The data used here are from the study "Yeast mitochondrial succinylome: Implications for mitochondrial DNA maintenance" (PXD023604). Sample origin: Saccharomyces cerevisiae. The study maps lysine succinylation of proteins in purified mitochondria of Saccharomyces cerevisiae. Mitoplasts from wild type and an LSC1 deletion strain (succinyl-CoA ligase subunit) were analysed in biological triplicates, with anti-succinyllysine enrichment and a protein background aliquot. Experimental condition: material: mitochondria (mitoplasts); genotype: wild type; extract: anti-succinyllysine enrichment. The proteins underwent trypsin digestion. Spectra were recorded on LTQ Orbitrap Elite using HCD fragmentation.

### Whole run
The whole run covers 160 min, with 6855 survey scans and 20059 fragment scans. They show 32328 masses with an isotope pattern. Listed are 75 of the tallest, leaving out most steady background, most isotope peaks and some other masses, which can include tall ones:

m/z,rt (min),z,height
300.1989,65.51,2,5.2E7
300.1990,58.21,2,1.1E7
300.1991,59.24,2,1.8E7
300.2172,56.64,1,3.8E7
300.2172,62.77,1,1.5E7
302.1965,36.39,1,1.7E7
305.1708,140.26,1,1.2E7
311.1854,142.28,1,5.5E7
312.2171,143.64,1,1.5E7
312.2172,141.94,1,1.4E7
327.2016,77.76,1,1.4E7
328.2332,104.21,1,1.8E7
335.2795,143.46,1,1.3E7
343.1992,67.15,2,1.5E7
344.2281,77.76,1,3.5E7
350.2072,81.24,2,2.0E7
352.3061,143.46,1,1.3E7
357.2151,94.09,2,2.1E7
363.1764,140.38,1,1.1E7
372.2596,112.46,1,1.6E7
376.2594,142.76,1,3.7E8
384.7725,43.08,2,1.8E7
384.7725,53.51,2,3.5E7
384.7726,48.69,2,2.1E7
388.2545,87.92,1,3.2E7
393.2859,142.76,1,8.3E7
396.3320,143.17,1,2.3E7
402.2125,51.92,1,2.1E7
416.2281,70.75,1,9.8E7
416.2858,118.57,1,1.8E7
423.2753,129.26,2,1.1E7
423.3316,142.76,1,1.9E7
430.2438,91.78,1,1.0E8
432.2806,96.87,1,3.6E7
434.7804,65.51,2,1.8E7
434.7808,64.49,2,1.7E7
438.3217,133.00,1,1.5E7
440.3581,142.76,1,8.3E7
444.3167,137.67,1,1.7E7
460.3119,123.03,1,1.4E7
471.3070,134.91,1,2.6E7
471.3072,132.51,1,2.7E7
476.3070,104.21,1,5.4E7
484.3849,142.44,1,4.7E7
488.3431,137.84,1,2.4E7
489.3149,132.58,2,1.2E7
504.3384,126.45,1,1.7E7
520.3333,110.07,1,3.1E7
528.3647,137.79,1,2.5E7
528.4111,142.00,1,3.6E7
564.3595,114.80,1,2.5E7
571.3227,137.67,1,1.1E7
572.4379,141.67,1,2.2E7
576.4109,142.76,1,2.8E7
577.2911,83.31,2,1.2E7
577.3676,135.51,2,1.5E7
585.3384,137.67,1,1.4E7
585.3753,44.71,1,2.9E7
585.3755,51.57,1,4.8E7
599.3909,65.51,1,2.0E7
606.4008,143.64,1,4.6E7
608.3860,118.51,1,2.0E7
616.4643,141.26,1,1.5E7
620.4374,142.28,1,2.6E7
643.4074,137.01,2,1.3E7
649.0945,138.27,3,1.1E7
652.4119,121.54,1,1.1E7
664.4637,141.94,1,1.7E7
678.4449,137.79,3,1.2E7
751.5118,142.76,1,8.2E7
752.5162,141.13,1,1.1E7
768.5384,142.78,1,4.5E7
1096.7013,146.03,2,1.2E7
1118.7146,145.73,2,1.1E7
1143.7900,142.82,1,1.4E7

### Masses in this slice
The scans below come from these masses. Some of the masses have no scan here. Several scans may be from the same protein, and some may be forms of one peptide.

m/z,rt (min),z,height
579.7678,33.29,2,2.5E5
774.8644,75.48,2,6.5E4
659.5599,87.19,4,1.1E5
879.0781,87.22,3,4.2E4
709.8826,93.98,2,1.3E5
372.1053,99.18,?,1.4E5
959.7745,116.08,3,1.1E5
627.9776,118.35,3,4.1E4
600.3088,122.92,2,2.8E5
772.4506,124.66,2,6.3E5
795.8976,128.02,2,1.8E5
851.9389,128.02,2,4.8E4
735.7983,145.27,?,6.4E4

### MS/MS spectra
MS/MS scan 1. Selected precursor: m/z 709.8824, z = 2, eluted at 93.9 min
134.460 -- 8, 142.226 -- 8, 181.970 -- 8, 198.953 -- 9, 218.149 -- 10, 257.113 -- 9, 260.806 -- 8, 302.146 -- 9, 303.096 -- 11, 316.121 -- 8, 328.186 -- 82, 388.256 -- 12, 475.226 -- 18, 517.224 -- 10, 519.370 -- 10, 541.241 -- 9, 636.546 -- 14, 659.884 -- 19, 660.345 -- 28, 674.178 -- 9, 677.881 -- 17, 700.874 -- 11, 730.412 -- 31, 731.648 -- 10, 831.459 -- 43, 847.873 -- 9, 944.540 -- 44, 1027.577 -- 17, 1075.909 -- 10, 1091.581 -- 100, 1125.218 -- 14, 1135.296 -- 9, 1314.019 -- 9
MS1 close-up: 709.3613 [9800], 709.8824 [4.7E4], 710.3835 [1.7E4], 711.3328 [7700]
Top candidate: VK(succ)M(ox)LTGDAVGIAK
P(correct): 99%
From: Plasma membrane ATPase 1 (PMA1, P05030)
Labelled peaks: 1091.58 = y11, 328.19 = b2, 944.54 = y10, 831.46 = y9, 730.41 = y8, 660.35 = y12(2+), 475.23 = b3, 1027.58 = y11-CH4SO, 677.88 = parent-CH4SO(2+), 388.26 = y4, 700.87 = parent-H2O(2+), 218.15 = y2

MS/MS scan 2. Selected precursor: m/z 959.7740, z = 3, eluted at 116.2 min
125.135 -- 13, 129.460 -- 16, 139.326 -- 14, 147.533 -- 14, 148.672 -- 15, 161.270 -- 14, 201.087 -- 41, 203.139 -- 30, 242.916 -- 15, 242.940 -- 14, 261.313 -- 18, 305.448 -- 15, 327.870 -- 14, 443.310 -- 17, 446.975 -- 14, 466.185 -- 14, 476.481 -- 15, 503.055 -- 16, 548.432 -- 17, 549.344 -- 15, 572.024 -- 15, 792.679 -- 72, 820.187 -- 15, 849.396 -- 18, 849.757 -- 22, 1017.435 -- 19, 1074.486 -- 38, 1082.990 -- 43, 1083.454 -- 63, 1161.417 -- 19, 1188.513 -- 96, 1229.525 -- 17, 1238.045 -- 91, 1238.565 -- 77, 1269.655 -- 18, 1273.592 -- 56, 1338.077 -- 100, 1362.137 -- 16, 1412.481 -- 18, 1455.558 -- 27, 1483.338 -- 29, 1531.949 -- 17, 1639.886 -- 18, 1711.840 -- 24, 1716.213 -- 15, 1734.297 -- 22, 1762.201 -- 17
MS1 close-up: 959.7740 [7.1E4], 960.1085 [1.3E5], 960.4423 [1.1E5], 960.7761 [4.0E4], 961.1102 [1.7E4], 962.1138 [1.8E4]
Top candidate: TVEEDHPIPEDVHENYENK(succ)VAELA
P(correct): 40%
From: Plasma membrane ATPase 1 (PMA1, P05030) (or a close relative), if the peptide is right
Labelled peaks: 1338.08 = b22(2+), 1188.51 = b19(2+), 1238.05 = b20(2+), 203.14 = y2, 1017.44 = b17(2+), 1229.53 = b20-NH3(2+)

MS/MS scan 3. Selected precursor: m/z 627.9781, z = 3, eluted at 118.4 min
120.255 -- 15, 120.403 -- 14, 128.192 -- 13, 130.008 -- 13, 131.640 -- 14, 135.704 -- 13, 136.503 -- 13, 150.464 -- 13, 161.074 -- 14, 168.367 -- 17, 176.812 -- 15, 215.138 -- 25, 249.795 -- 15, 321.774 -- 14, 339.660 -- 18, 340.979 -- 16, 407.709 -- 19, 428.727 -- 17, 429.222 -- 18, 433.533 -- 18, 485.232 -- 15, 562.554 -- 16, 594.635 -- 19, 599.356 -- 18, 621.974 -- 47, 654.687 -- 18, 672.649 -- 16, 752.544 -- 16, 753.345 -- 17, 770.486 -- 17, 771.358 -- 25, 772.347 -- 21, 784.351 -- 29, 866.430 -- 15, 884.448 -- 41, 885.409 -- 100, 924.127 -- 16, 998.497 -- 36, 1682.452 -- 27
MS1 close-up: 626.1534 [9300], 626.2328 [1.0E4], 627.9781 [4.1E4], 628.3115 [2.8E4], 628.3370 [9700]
Top candidate: DDKPK(succ)SILTDDM(ox)LFK
P(correct): 65%
Other contenders: DDK(succ)PKSILTDDM(ox)LFK [15%]
The site of the modification is ambiguous.
From: Mitochondrial import inner membrane translocase subunit TIM50 (TIM50, Q02776)
Labelled peaks (best match): 885.41 = y7, 621.97 = parent-H2O(3+), 884.45 = b7, 998.50 = y8, 784.35 = y6, 771.36 = b6, 753.35 = b6-H2O, 866.43 = b7-H2O

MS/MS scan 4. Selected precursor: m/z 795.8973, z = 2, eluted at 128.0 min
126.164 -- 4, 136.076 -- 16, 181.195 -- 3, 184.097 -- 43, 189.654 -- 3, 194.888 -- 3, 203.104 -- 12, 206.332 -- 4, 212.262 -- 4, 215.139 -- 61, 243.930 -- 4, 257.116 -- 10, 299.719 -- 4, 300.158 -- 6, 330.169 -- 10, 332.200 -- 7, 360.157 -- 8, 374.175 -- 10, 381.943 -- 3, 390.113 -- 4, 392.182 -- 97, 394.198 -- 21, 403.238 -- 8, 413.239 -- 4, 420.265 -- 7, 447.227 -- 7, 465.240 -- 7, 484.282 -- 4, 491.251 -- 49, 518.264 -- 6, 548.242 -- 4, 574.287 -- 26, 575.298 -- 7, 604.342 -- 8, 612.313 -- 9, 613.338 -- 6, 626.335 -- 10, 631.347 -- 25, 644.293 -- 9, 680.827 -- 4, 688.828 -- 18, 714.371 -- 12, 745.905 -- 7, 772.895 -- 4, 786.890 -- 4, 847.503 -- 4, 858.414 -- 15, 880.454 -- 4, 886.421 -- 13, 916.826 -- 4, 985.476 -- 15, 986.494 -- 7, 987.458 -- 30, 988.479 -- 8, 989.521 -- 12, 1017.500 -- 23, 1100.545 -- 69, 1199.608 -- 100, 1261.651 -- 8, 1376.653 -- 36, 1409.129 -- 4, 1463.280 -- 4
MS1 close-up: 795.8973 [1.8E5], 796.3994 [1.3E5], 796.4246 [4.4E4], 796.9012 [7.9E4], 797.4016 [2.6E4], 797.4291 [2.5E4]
Top candidate: YK(succ)VLEFHPFDPV
P(correct): 90%
From: Plasma membrane ATPase 1 (PMA1, P05030) (or a close relative)
Labelled peaks: 1199.61 = y10, 392.18 = b2, 1100.55 = y9, 215.14 = y2, 491.25 = b3, 1376.65 = b10, 987.46 = y8, 574.29 = y5, 1017.50 = b7, 688.83 = b10(2+), 136.08 = immonium Y, 858.41 = y7, 714.37 = y11(2+), 374.18 = b2-H2O, 330.17 = y3, 604.34 = b4, 360.16 = internal PFD, 786.89 = parent-H2O(2+), 880.45 = b6

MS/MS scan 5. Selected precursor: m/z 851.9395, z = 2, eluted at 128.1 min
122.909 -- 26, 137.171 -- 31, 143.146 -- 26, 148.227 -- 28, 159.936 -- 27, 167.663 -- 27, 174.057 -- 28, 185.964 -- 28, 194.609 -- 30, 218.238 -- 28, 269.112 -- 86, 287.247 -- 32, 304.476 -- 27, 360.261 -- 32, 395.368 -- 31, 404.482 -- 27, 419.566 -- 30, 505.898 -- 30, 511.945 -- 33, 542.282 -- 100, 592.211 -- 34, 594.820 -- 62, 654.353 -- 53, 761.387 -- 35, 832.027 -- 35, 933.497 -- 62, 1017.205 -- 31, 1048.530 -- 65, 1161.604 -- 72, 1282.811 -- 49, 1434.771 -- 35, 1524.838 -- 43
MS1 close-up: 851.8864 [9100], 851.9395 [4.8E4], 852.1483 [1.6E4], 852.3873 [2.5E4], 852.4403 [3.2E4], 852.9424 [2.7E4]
Top candidate: IAEK(succ)LDPIHAFVSY
P(correct): 40%
From: Mitochondrial import inner membrane translocase subunit TIM50 (TIM50, Q02776), if the peptide is right
Labelled peaks: 542.28 = b4, 269.11 = y2, 1161.60 = y10, 1048.53 = y9, 933.50 = y8, 594.82 = b10(2+), 1434.77 = b12, 761.39 = b13(2+)

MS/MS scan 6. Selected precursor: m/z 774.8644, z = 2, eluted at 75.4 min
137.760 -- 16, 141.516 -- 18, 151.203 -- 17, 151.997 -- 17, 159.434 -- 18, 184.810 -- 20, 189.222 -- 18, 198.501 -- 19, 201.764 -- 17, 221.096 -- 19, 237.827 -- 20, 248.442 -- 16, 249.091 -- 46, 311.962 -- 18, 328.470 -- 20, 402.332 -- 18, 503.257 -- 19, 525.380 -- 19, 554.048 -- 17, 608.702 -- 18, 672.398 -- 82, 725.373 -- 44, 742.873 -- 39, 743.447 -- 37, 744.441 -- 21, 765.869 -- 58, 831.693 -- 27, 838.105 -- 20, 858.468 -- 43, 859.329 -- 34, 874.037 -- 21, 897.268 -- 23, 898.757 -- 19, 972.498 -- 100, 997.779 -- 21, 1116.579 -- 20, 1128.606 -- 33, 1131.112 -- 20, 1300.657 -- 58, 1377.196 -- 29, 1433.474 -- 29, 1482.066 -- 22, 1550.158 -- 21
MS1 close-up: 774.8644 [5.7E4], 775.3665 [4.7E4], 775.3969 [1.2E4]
Top candidate: M(ox)TGDGVNDAPSLK(succ)K
P(correct): 30%
Other contenders: M(ox)TGDGVNDAPSLKK(succ) [10%]
The site of the modification is ambiguous.
From: Plasma membrane ATPase 1 (PMA1, P05030) (or a close relative), if the peptide is right
Labelled peaks (best match): 972.50 = y8, 672.40 = y5, 765.87 = parent-H2O(2+), 1300.66 = y12, 249.09 = b2, 858.47 = y7, 742.87 = parent-CH4SO(2+), 743.45 = y6, 859.33 = b9-H2O, 1128.61 = y10, 221.10 = a2

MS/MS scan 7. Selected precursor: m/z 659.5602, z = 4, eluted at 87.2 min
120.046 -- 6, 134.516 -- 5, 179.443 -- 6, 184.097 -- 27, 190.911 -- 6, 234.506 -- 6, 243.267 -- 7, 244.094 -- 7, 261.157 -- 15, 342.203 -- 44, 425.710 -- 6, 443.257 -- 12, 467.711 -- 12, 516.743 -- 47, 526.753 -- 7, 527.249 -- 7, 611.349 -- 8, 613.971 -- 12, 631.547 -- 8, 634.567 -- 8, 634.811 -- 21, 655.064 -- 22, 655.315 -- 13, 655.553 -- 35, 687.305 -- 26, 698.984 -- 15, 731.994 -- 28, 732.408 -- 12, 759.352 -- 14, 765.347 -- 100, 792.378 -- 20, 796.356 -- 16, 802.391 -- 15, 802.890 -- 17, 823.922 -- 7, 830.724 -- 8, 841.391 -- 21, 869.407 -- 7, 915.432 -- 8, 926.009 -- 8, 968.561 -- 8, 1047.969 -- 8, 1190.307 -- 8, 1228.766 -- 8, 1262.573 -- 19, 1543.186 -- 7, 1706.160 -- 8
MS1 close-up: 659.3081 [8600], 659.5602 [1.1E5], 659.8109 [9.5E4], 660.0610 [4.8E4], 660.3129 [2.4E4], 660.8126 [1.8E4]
Top candidate: LK(succ)TVEEDHPIPEDVHENYENK
P(correct): 40%
From: Plasma membrane ATPase 1 (PMA1, P05030) (or a close relative), if the peptide is right
Labelled peaks: 765.35 = y19(3+), 516.74 = y8(2+), 342.20 = b2, 687.31 = y11(2+), 655.06 = parent-H2O(4+), 841.39 = y20(3+), 792.38 = y13(2+), 802.89 = b13(2+) M+1, 796.36 = y6, 261.16 = y2, 802.39 = b13(2+), 655.32 = parent-NH3(4+), 613.97 = b15(3+), 443.26 = b3, 915.43 = b7, 526.75 = b8(2+), 244.09 = internal EN

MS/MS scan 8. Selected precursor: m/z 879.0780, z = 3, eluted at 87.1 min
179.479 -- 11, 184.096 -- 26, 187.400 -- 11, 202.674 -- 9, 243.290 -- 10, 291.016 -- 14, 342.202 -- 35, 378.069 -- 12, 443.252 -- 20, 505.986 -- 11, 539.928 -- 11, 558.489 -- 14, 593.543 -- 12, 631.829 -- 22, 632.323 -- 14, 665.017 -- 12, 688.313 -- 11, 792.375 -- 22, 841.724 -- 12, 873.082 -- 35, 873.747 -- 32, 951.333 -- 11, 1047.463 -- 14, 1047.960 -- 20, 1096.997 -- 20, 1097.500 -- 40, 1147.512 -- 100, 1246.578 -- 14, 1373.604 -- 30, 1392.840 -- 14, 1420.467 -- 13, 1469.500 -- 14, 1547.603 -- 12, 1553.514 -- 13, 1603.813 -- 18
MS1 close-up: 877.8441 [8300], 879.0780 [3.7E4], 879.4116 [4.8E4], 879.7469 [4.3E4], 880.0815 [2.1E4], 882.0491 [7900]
Top candidate: LK(succ)TVEEDHPIPEDVHENYENK
P(correct): 40%
From: Plasma membrane ATPase 1 (PMA1, P05030) (or a close relative), if the peptide is right
Labelled peaks: 1147.51 = y9, 1097.50 = y18(2+) M+1, 342.20 = b2, 873.08 = parent-H2O(3+), 1373.60 = y11, 792.38 = y13(2+), 1047.96 = y17(2+) M+1, 1097.00 = y18(2+), 443.25 = b3, 1047.46 = y17(2+)

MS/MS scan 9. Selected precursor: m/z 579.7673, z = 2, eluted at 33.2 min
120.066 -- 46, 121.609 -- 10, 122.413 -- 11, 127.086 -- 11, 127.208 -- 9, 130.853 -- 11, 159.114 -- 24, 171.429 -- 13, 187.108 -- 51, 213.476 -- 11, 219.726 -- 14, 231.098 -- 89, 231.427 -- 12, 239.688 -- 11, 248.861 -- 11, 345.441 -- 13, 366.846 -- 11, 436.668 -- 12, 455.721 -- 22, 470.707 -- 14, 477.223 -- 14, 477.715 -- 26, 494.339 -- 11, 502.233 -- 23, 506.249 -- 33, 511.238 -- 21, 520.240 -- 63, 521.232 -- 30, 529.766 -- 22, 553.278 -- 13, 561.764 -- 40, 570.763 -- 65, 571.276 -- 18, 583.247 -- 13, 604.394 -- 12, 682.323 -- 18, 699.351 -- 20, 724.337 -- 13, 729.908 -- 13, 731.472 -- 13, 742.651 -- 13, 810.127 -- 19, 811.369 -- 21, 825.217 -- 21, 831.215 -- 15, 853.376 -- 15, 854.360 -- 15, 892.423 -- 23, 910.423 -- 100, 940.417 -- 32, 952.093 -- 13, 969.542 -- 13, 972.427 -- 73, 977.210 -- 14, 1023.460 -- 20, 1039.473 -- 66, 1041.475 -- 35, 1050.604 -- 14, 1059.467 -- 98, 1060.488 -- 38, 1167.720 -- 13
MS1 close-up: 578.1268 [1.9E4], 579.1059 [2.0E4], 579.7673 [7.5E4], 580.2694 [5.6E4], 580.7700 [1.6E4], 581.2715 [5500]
Top candidate: VSTQHEK(succ)ET
P(correct): 99%
From: Plasma membrane ATPase 1 (PMA1, P05030)
Labelled peaks: 910.42 = b7, 1059.47 = y8, 231.10 = y2-H2O, 972.43 = y7, 1039.47 = b8, 570.76 = parent-H2O(2+), 520.24 = b8(2+), 187.11 = b2, 120.07 = y1, 521.23 = y8-H2O(2+), 477.72 = y7-H2O(2+), 159.11 = a2, 892.42 = b7-H2O, 455.72 = b7(2+), 511.24 = b8-H2O(2+), 682.32 = b6, 853.38 = y6-H2O, 854.36 = y6-NH3, 477.22 = y3, 553.28 = b5

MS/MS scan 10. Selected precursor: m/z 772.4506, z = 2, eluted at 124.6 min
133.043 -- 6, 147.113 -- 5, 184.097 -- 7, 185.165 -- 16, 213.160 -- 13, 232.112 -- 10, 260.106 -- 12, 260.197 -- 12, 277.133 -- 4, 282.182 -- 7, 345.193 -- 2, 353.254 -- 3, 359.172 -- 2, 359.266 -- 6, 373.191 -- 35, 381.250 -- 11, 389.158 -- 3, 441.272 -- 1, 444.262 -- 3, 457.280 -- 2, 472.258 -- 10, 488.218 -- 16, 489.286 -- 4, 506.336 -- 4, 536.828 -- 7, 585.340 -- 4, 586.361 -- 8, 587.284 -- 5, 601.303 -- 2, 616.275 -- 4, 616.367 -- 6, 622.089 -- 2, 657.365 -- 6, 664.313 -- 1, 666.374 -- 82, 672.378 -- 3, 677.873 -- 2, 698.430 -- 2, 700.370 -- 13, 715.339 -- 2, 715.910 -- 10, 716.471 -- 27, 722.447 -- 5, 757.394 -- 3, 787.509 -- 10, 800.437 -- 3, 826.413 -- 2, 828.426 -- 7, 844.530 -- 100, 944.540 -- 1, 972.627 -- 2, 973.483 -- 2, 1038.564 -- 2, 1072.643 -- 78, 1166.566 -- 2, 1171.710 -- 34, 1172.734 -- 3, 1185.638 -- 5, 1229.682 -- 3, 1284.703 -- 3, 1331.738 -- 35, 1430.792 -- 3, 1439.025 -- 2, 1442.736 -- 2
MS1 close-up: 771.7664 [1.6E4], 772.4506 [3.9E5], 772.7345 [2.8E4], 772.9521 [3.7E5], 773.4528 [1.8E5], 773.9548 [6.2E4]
Top candidate: IVC(cam)VK(succ)GAPLFVLK
P(correct): 99%
From: Plasma membrane ATPase 1 (PMA1, P05030) (or a close relative)
Labelled peaks: 844.53 = y8, 666.37 = y11(2+), 1072.64 = y9, 373.19 = b3, 1331.74 = y11, 1171.71 = y10, 716.47 = y6, 488.22 = internal C(cam)VK(succ), 185.17 = a2, 700.37 = b5, 213.16 = b2, 260.11 = internal VC(cam), 260.20 = y2, 715.91 = y12(2+), 472.26 = b4, 232.11 = internal VC(cam)-CO, 787.51 = y7, 586.36 = y10(2+), 828.43 = b7, 536.83 = y9(2+), 282.18 = internal APL, 133.04 = immonium C(cam), 359.27 = y3, 587.28 = internal VC(cam)VK(succ), 147.11 = y1, 1185.64 = b10, 506.34 = y4, 444.26 = a4, 672.38 = a5, 1284.70 = b11, 800.44 = a7, 757.39 = b6, 457.28 = internal PLFV, 1038.56 = b9, 359.17 = internal VC(cam)V, 345.19 = a3

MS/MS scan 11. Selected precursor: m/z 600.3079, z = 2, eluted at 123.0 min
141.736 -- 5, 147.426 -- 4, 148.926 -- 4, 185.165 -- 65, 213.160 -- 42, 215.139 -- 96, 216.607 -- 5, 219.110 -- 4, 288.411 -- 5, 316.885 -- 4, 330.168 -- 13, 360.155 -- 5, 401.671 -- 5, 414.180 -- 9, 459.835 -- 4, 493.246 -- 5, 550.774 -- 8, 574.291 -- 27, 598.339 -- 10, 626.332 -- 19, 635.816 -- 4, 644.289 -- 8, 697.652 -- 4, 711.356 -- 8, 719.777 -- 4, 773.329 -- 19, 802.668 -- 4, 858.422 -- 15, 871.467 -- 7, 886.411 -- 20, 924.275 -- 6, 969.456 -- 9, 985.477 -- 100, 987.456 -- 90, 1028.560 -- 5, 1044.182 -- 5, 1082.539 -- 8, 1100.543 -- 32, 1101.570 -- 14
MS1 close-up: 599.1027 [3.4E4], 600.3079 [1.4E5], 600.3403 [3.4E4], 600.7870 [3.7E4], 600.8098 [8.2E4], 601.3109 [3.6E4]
Relative to scan 4, the neutral mass is about 391.18 Da lighter. Shared peaks include that scan's y2, y3, y5, y7, y8 and y9. Shifted by that mass, divided by the ion's charge: scan 4's b4 to 213.16 (b2 here), b7 to 626.33 (b5 here), b10 to 985.48 (b8 here), b10(2+) to 493.25 (b8(2+) here).
Top candidate: VLEFHPFDPV
P(correct): 99%
From: Plasma membrane ATPase 1 (PMA1, P05030) (or a close relative)
Labelled peaks: 985.48 = b8, 215.14 = y2, 987.46 = y8, 185.17 = a2, 213.16 = b2, 1100.54 = y9, 574.29 = y5, 626.33 = b5, 858.42 = y7, 330.17 = y3, 598.34 = a5, 414.18 = internal EFH, 969.46 = y8-H2O, 1082.54 = b9, 711.36 = y6, 550.77 = y9(2+), 360.16 = internal PFD, 493.25 = b8(2+)

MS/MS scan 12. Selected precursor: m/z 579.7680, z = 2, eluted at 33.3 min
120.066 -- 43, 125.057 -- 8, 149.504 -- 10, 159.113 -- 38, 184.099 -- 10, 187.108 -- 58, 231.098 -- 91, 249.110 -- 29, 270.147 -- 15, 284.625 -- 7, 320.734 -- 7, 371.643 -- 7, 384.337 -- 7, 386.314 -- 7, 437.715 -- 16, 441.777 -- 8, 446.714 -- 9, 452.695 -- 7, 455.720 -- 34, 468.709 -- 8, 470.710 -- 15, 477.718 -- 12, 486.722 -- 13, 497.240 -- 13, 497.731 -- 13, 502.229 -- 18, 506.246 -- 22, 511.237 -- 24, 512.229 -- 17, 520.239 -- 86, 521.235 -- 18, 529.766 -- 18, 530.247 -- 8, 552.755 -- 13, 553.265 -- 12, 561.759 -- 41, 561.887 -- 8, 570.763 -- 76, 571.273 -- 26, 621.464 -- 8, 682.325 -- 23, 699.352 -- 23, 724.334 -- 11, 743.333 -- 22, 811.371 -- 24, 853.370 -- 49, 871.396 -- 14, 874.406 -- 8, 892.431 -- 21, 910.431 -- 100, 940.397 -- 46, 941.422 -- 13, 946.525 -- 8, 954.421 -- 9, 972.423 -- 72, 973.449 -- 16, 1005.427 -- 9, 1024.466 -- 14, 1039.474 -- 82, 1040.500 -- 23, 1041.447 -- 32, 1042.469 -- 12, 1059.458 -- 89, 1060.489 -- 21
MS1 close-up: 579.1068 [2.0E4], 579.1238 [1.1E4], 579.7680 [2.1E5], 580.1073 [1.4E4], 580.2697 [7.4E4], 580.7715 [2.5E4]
The same precursor as scan 9 and at about the same time. The peaks in common include scan 9's b6, b7, b7(2+), b8, b8(2+), y1, y7 and y8.
Top candidate: VSTQHEK(succ)ET
P(correct): 99%
From: Plasma membrane ATPase 1 (PMA1, P05030)
Labelled peaks: 910.43 = b7, 231.10 = y2-H2O, 1059.46 = y8, 520.24 = b8(2+), 1039.47 = b8, 570.76 = parent-H2O(2+), 972.42 = y7, 187.11 = b2, 853.37 = y6-H2O, 120.07 = y1, 159.11 = a2, 455.72 = b7(2+), 1041.45 = y8-H2O, 249.11 = y2, 511.24 = b8-H2O(2+), 682.33 = b6, 743.33 = y5, 892.43 = b7-H2O, 521.24 = y8-H2O(2+), 270.15 = b3-H2O, 871.40 = y6, 486.72 = y7(2+), 477.72 = y7-H2O(2+), 553.27 = b5, 954.42 = y7-H2O, 446.71 = b7-H2O(2+)

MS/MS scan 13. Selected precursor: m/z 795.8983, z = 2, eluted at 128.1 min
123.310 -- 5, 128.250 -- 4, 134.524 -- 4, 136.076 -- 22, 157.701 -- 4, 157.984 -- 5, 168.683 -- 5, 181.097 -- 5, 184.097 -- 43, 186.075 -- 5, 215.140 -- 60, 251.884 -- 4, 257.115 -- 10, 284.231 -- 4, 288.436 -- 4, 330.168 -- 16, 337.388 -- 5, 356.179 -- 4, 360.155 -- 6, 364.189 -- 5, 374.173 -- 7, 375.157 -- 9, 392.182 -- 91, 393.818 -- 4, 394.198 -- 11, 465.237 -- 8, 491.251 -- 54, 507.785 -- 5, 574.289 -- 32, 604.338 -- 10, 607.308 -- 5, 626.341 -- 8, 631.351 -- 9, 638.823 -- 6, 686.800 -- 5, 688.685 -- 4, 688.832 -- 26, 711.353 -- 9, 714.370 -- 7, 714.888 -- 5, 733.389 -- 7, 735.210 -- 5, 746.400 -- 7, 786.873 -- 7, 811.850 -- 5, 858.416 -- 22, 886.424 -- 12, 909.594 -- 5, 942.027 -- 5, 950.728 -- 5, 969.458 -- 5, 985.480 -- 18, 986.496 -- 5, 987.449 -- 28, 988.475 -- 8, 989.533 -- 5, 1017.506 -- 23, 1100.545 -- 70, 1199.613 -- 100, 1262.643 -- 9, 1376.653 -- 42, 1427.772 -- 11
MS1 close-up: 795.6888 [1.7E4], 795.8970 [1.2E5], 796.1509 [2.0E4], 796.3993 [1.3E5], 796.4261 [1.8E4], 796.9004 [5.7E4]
Same precursor as scan 4 and at about the same time. Shared peaks include scan 4's y2, y3, y5, y7, y8, y9, y10 and y11(2+).
Top candidate: YK(succ)VLEFHPFDPV
P(correct): 90%
From: Plasma membrane ATPase 1 (PMA1, P05030) (or a close relative)
Labelled peaks: 1199.61 = y10, 392.18 = b2, 1100.55 = y9, 215.14 = y2, 491.25 = b3, 1376.65 = b10, 574.29 = y5, 987.45 = y8, 688.83 = b10(2+), 1017.51 = b7, 858.42 = y7, 136.08 = immonium Y, 330.17 = y3, 604.34 = b4, 711.35 = y6, 375.16 = b2-NH3, 733.39 = b5, 714.37 = y11(2+), 374.17 = b2-H2O, 360.16 = internal PFD, 364.19 = a2, 969.46 = y8-H2O, 356.18 = y6(2+)

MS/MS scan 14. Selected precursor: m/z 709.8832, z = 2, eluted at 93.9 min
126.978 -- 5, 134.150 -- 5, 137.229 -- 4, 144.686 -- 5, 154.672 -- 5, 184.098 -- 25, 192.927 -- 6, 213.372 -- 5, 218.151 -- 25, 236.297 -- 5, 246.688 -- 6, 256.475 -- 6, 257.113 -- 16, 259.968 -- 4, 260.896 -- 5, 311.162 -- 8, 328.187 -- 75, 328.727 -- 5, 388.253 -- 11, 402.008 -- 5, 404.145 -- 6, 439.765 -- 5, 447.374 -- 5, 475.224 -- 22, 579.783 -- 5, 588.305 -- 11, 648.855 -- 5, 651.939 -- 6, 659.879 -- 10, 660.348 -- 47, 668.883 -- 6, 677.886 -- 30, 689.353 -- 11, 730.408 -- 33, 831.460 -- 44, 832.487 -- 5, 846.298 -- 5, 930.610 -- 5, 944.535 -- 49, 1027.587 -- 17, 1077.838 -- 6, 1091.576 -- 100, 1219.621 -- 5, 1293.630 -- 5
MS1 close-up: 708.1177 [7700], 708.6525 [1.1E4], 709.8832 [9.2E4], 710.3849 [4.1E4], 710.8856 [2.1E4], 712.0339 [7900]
Same precursor as scan 1 and at about the same time. The peaks in common include that scan's b3, y2, y4, y8, y9, y10, y11 and y12(2+).
Top candidate: VK(succ)M(ox)LTGDAVGIAK
P(correct): 99%
From: Plasma membrane ATPase 1 (PMA1, P05030)
Labelled peaks: 1091.58 = y11, 328.19 = b2, 944.54 = y10, 660.35 = y12(2+), 831.46 = y9, 730.41 = y8, 677.89 = parent-CH4SO(2+), 218.15 = y2, 475.22 = b3, 588.31 = b4, 388.25 = y4, 689.35 = b5, 311.16 = b2-NH3

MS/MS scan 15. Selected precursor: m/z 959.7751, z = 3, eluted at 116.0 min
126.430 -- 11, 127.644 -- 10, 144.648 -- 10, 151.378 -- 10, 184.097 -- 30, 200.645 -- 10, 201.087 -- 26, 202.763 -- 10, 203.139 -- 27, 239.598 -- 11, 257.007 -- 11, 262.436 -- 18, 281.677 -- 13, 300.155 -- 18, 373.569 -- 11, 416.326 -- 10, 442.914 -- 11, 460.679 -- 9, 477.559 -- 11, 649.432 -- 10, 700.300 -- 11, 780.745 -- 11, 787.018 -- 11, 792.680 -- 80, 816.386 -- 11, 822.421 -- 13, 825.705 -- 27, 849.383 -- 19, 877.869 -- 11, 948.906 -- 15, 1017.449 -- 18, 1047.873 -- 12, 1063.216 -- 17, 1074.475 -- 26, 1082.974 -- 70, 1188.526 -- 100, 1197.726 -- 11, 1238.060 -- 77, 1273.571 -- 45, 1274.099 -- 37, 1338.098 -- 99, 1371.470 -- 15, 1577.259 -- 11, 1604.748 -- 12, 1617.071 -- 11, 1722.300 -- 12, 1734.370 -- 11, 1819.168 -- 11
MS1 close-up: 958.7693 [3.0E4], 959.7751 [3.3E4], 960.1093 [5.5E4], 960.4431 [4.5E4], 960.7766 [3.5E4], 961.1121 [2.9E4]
Top candidate: TVEEDHPIPEDVHENYENK(succ)VAELA
P(correct): 40%
From: Plasma membrane ATPase 1 (PMA1, P05030) (or a close relative), if the peptide is right
Labelled peaks: 1188.53 = b19(2+), 1338.10 = b22(2+), 1238.06 = b20(2+), 1273.57 = b21(2+), 203.14 = y2, 1074.48 = b18(2+), 1017.45 = b17(2+)

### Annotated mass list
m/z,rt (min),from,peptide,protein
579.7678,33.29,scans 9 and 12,VSTQHEK(succ)ET,PMA1
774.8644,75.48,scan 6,M(ox)TGDGVNDAPSLK(succ)K (only a guess),"PMA1 (or a close relative), if the peptide is right"
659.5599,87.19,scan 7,LK(succ)TVEEDHPIPEDVHENYENK (only a guess),"PMA1 (or a close relative), if the peptide is right"
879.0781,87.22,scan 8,LK(succ)TVEEDHPIPEDVHENYENK (only a guess),"PMA1 (or a close relative), if the peptide is right"
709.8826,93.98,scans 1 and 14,VK(succ)M(ox)LTGDAVGIAK,PMA1
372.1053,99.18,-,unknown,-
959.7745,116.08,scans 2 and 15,TVEEDHPIPEDVHENYENK(succ)VAELA (only a guess),"PMA1 (or a close relative), if the peptide is right"
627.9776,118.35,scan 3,DDKPK(succ)SILTDDM(ox)LFK (site uncertain),TIM50
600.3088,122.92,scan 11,VLEFHPFDPV,PMA1 (or a close relative)
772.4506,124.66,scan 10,IVC(cam)VK(succ)GAPLFVLK,PMA1 (or a close relative)
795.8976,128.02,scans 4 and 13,YK(succ)VLEFHPFDPV,PMA1 (or a close relative)
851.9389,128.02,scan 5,IAEK(succ)LDPIHAFVSY (only a guess),"TIM50, if the peptide is right"
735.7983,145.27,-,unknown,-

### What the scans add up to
- Scans 1, 4, 9, 10, 11, 12, 13 and 14: 5 peptides of Plasma membrane ATPase 1 (PMA1, P05030). These scans cover residues 443-454, 470-482, 554-566 and 910-918 of its 918 residues. 3 of the peptides could also come from a close relative. Scans 2, 6, 7, 8 and 15 may belong here too.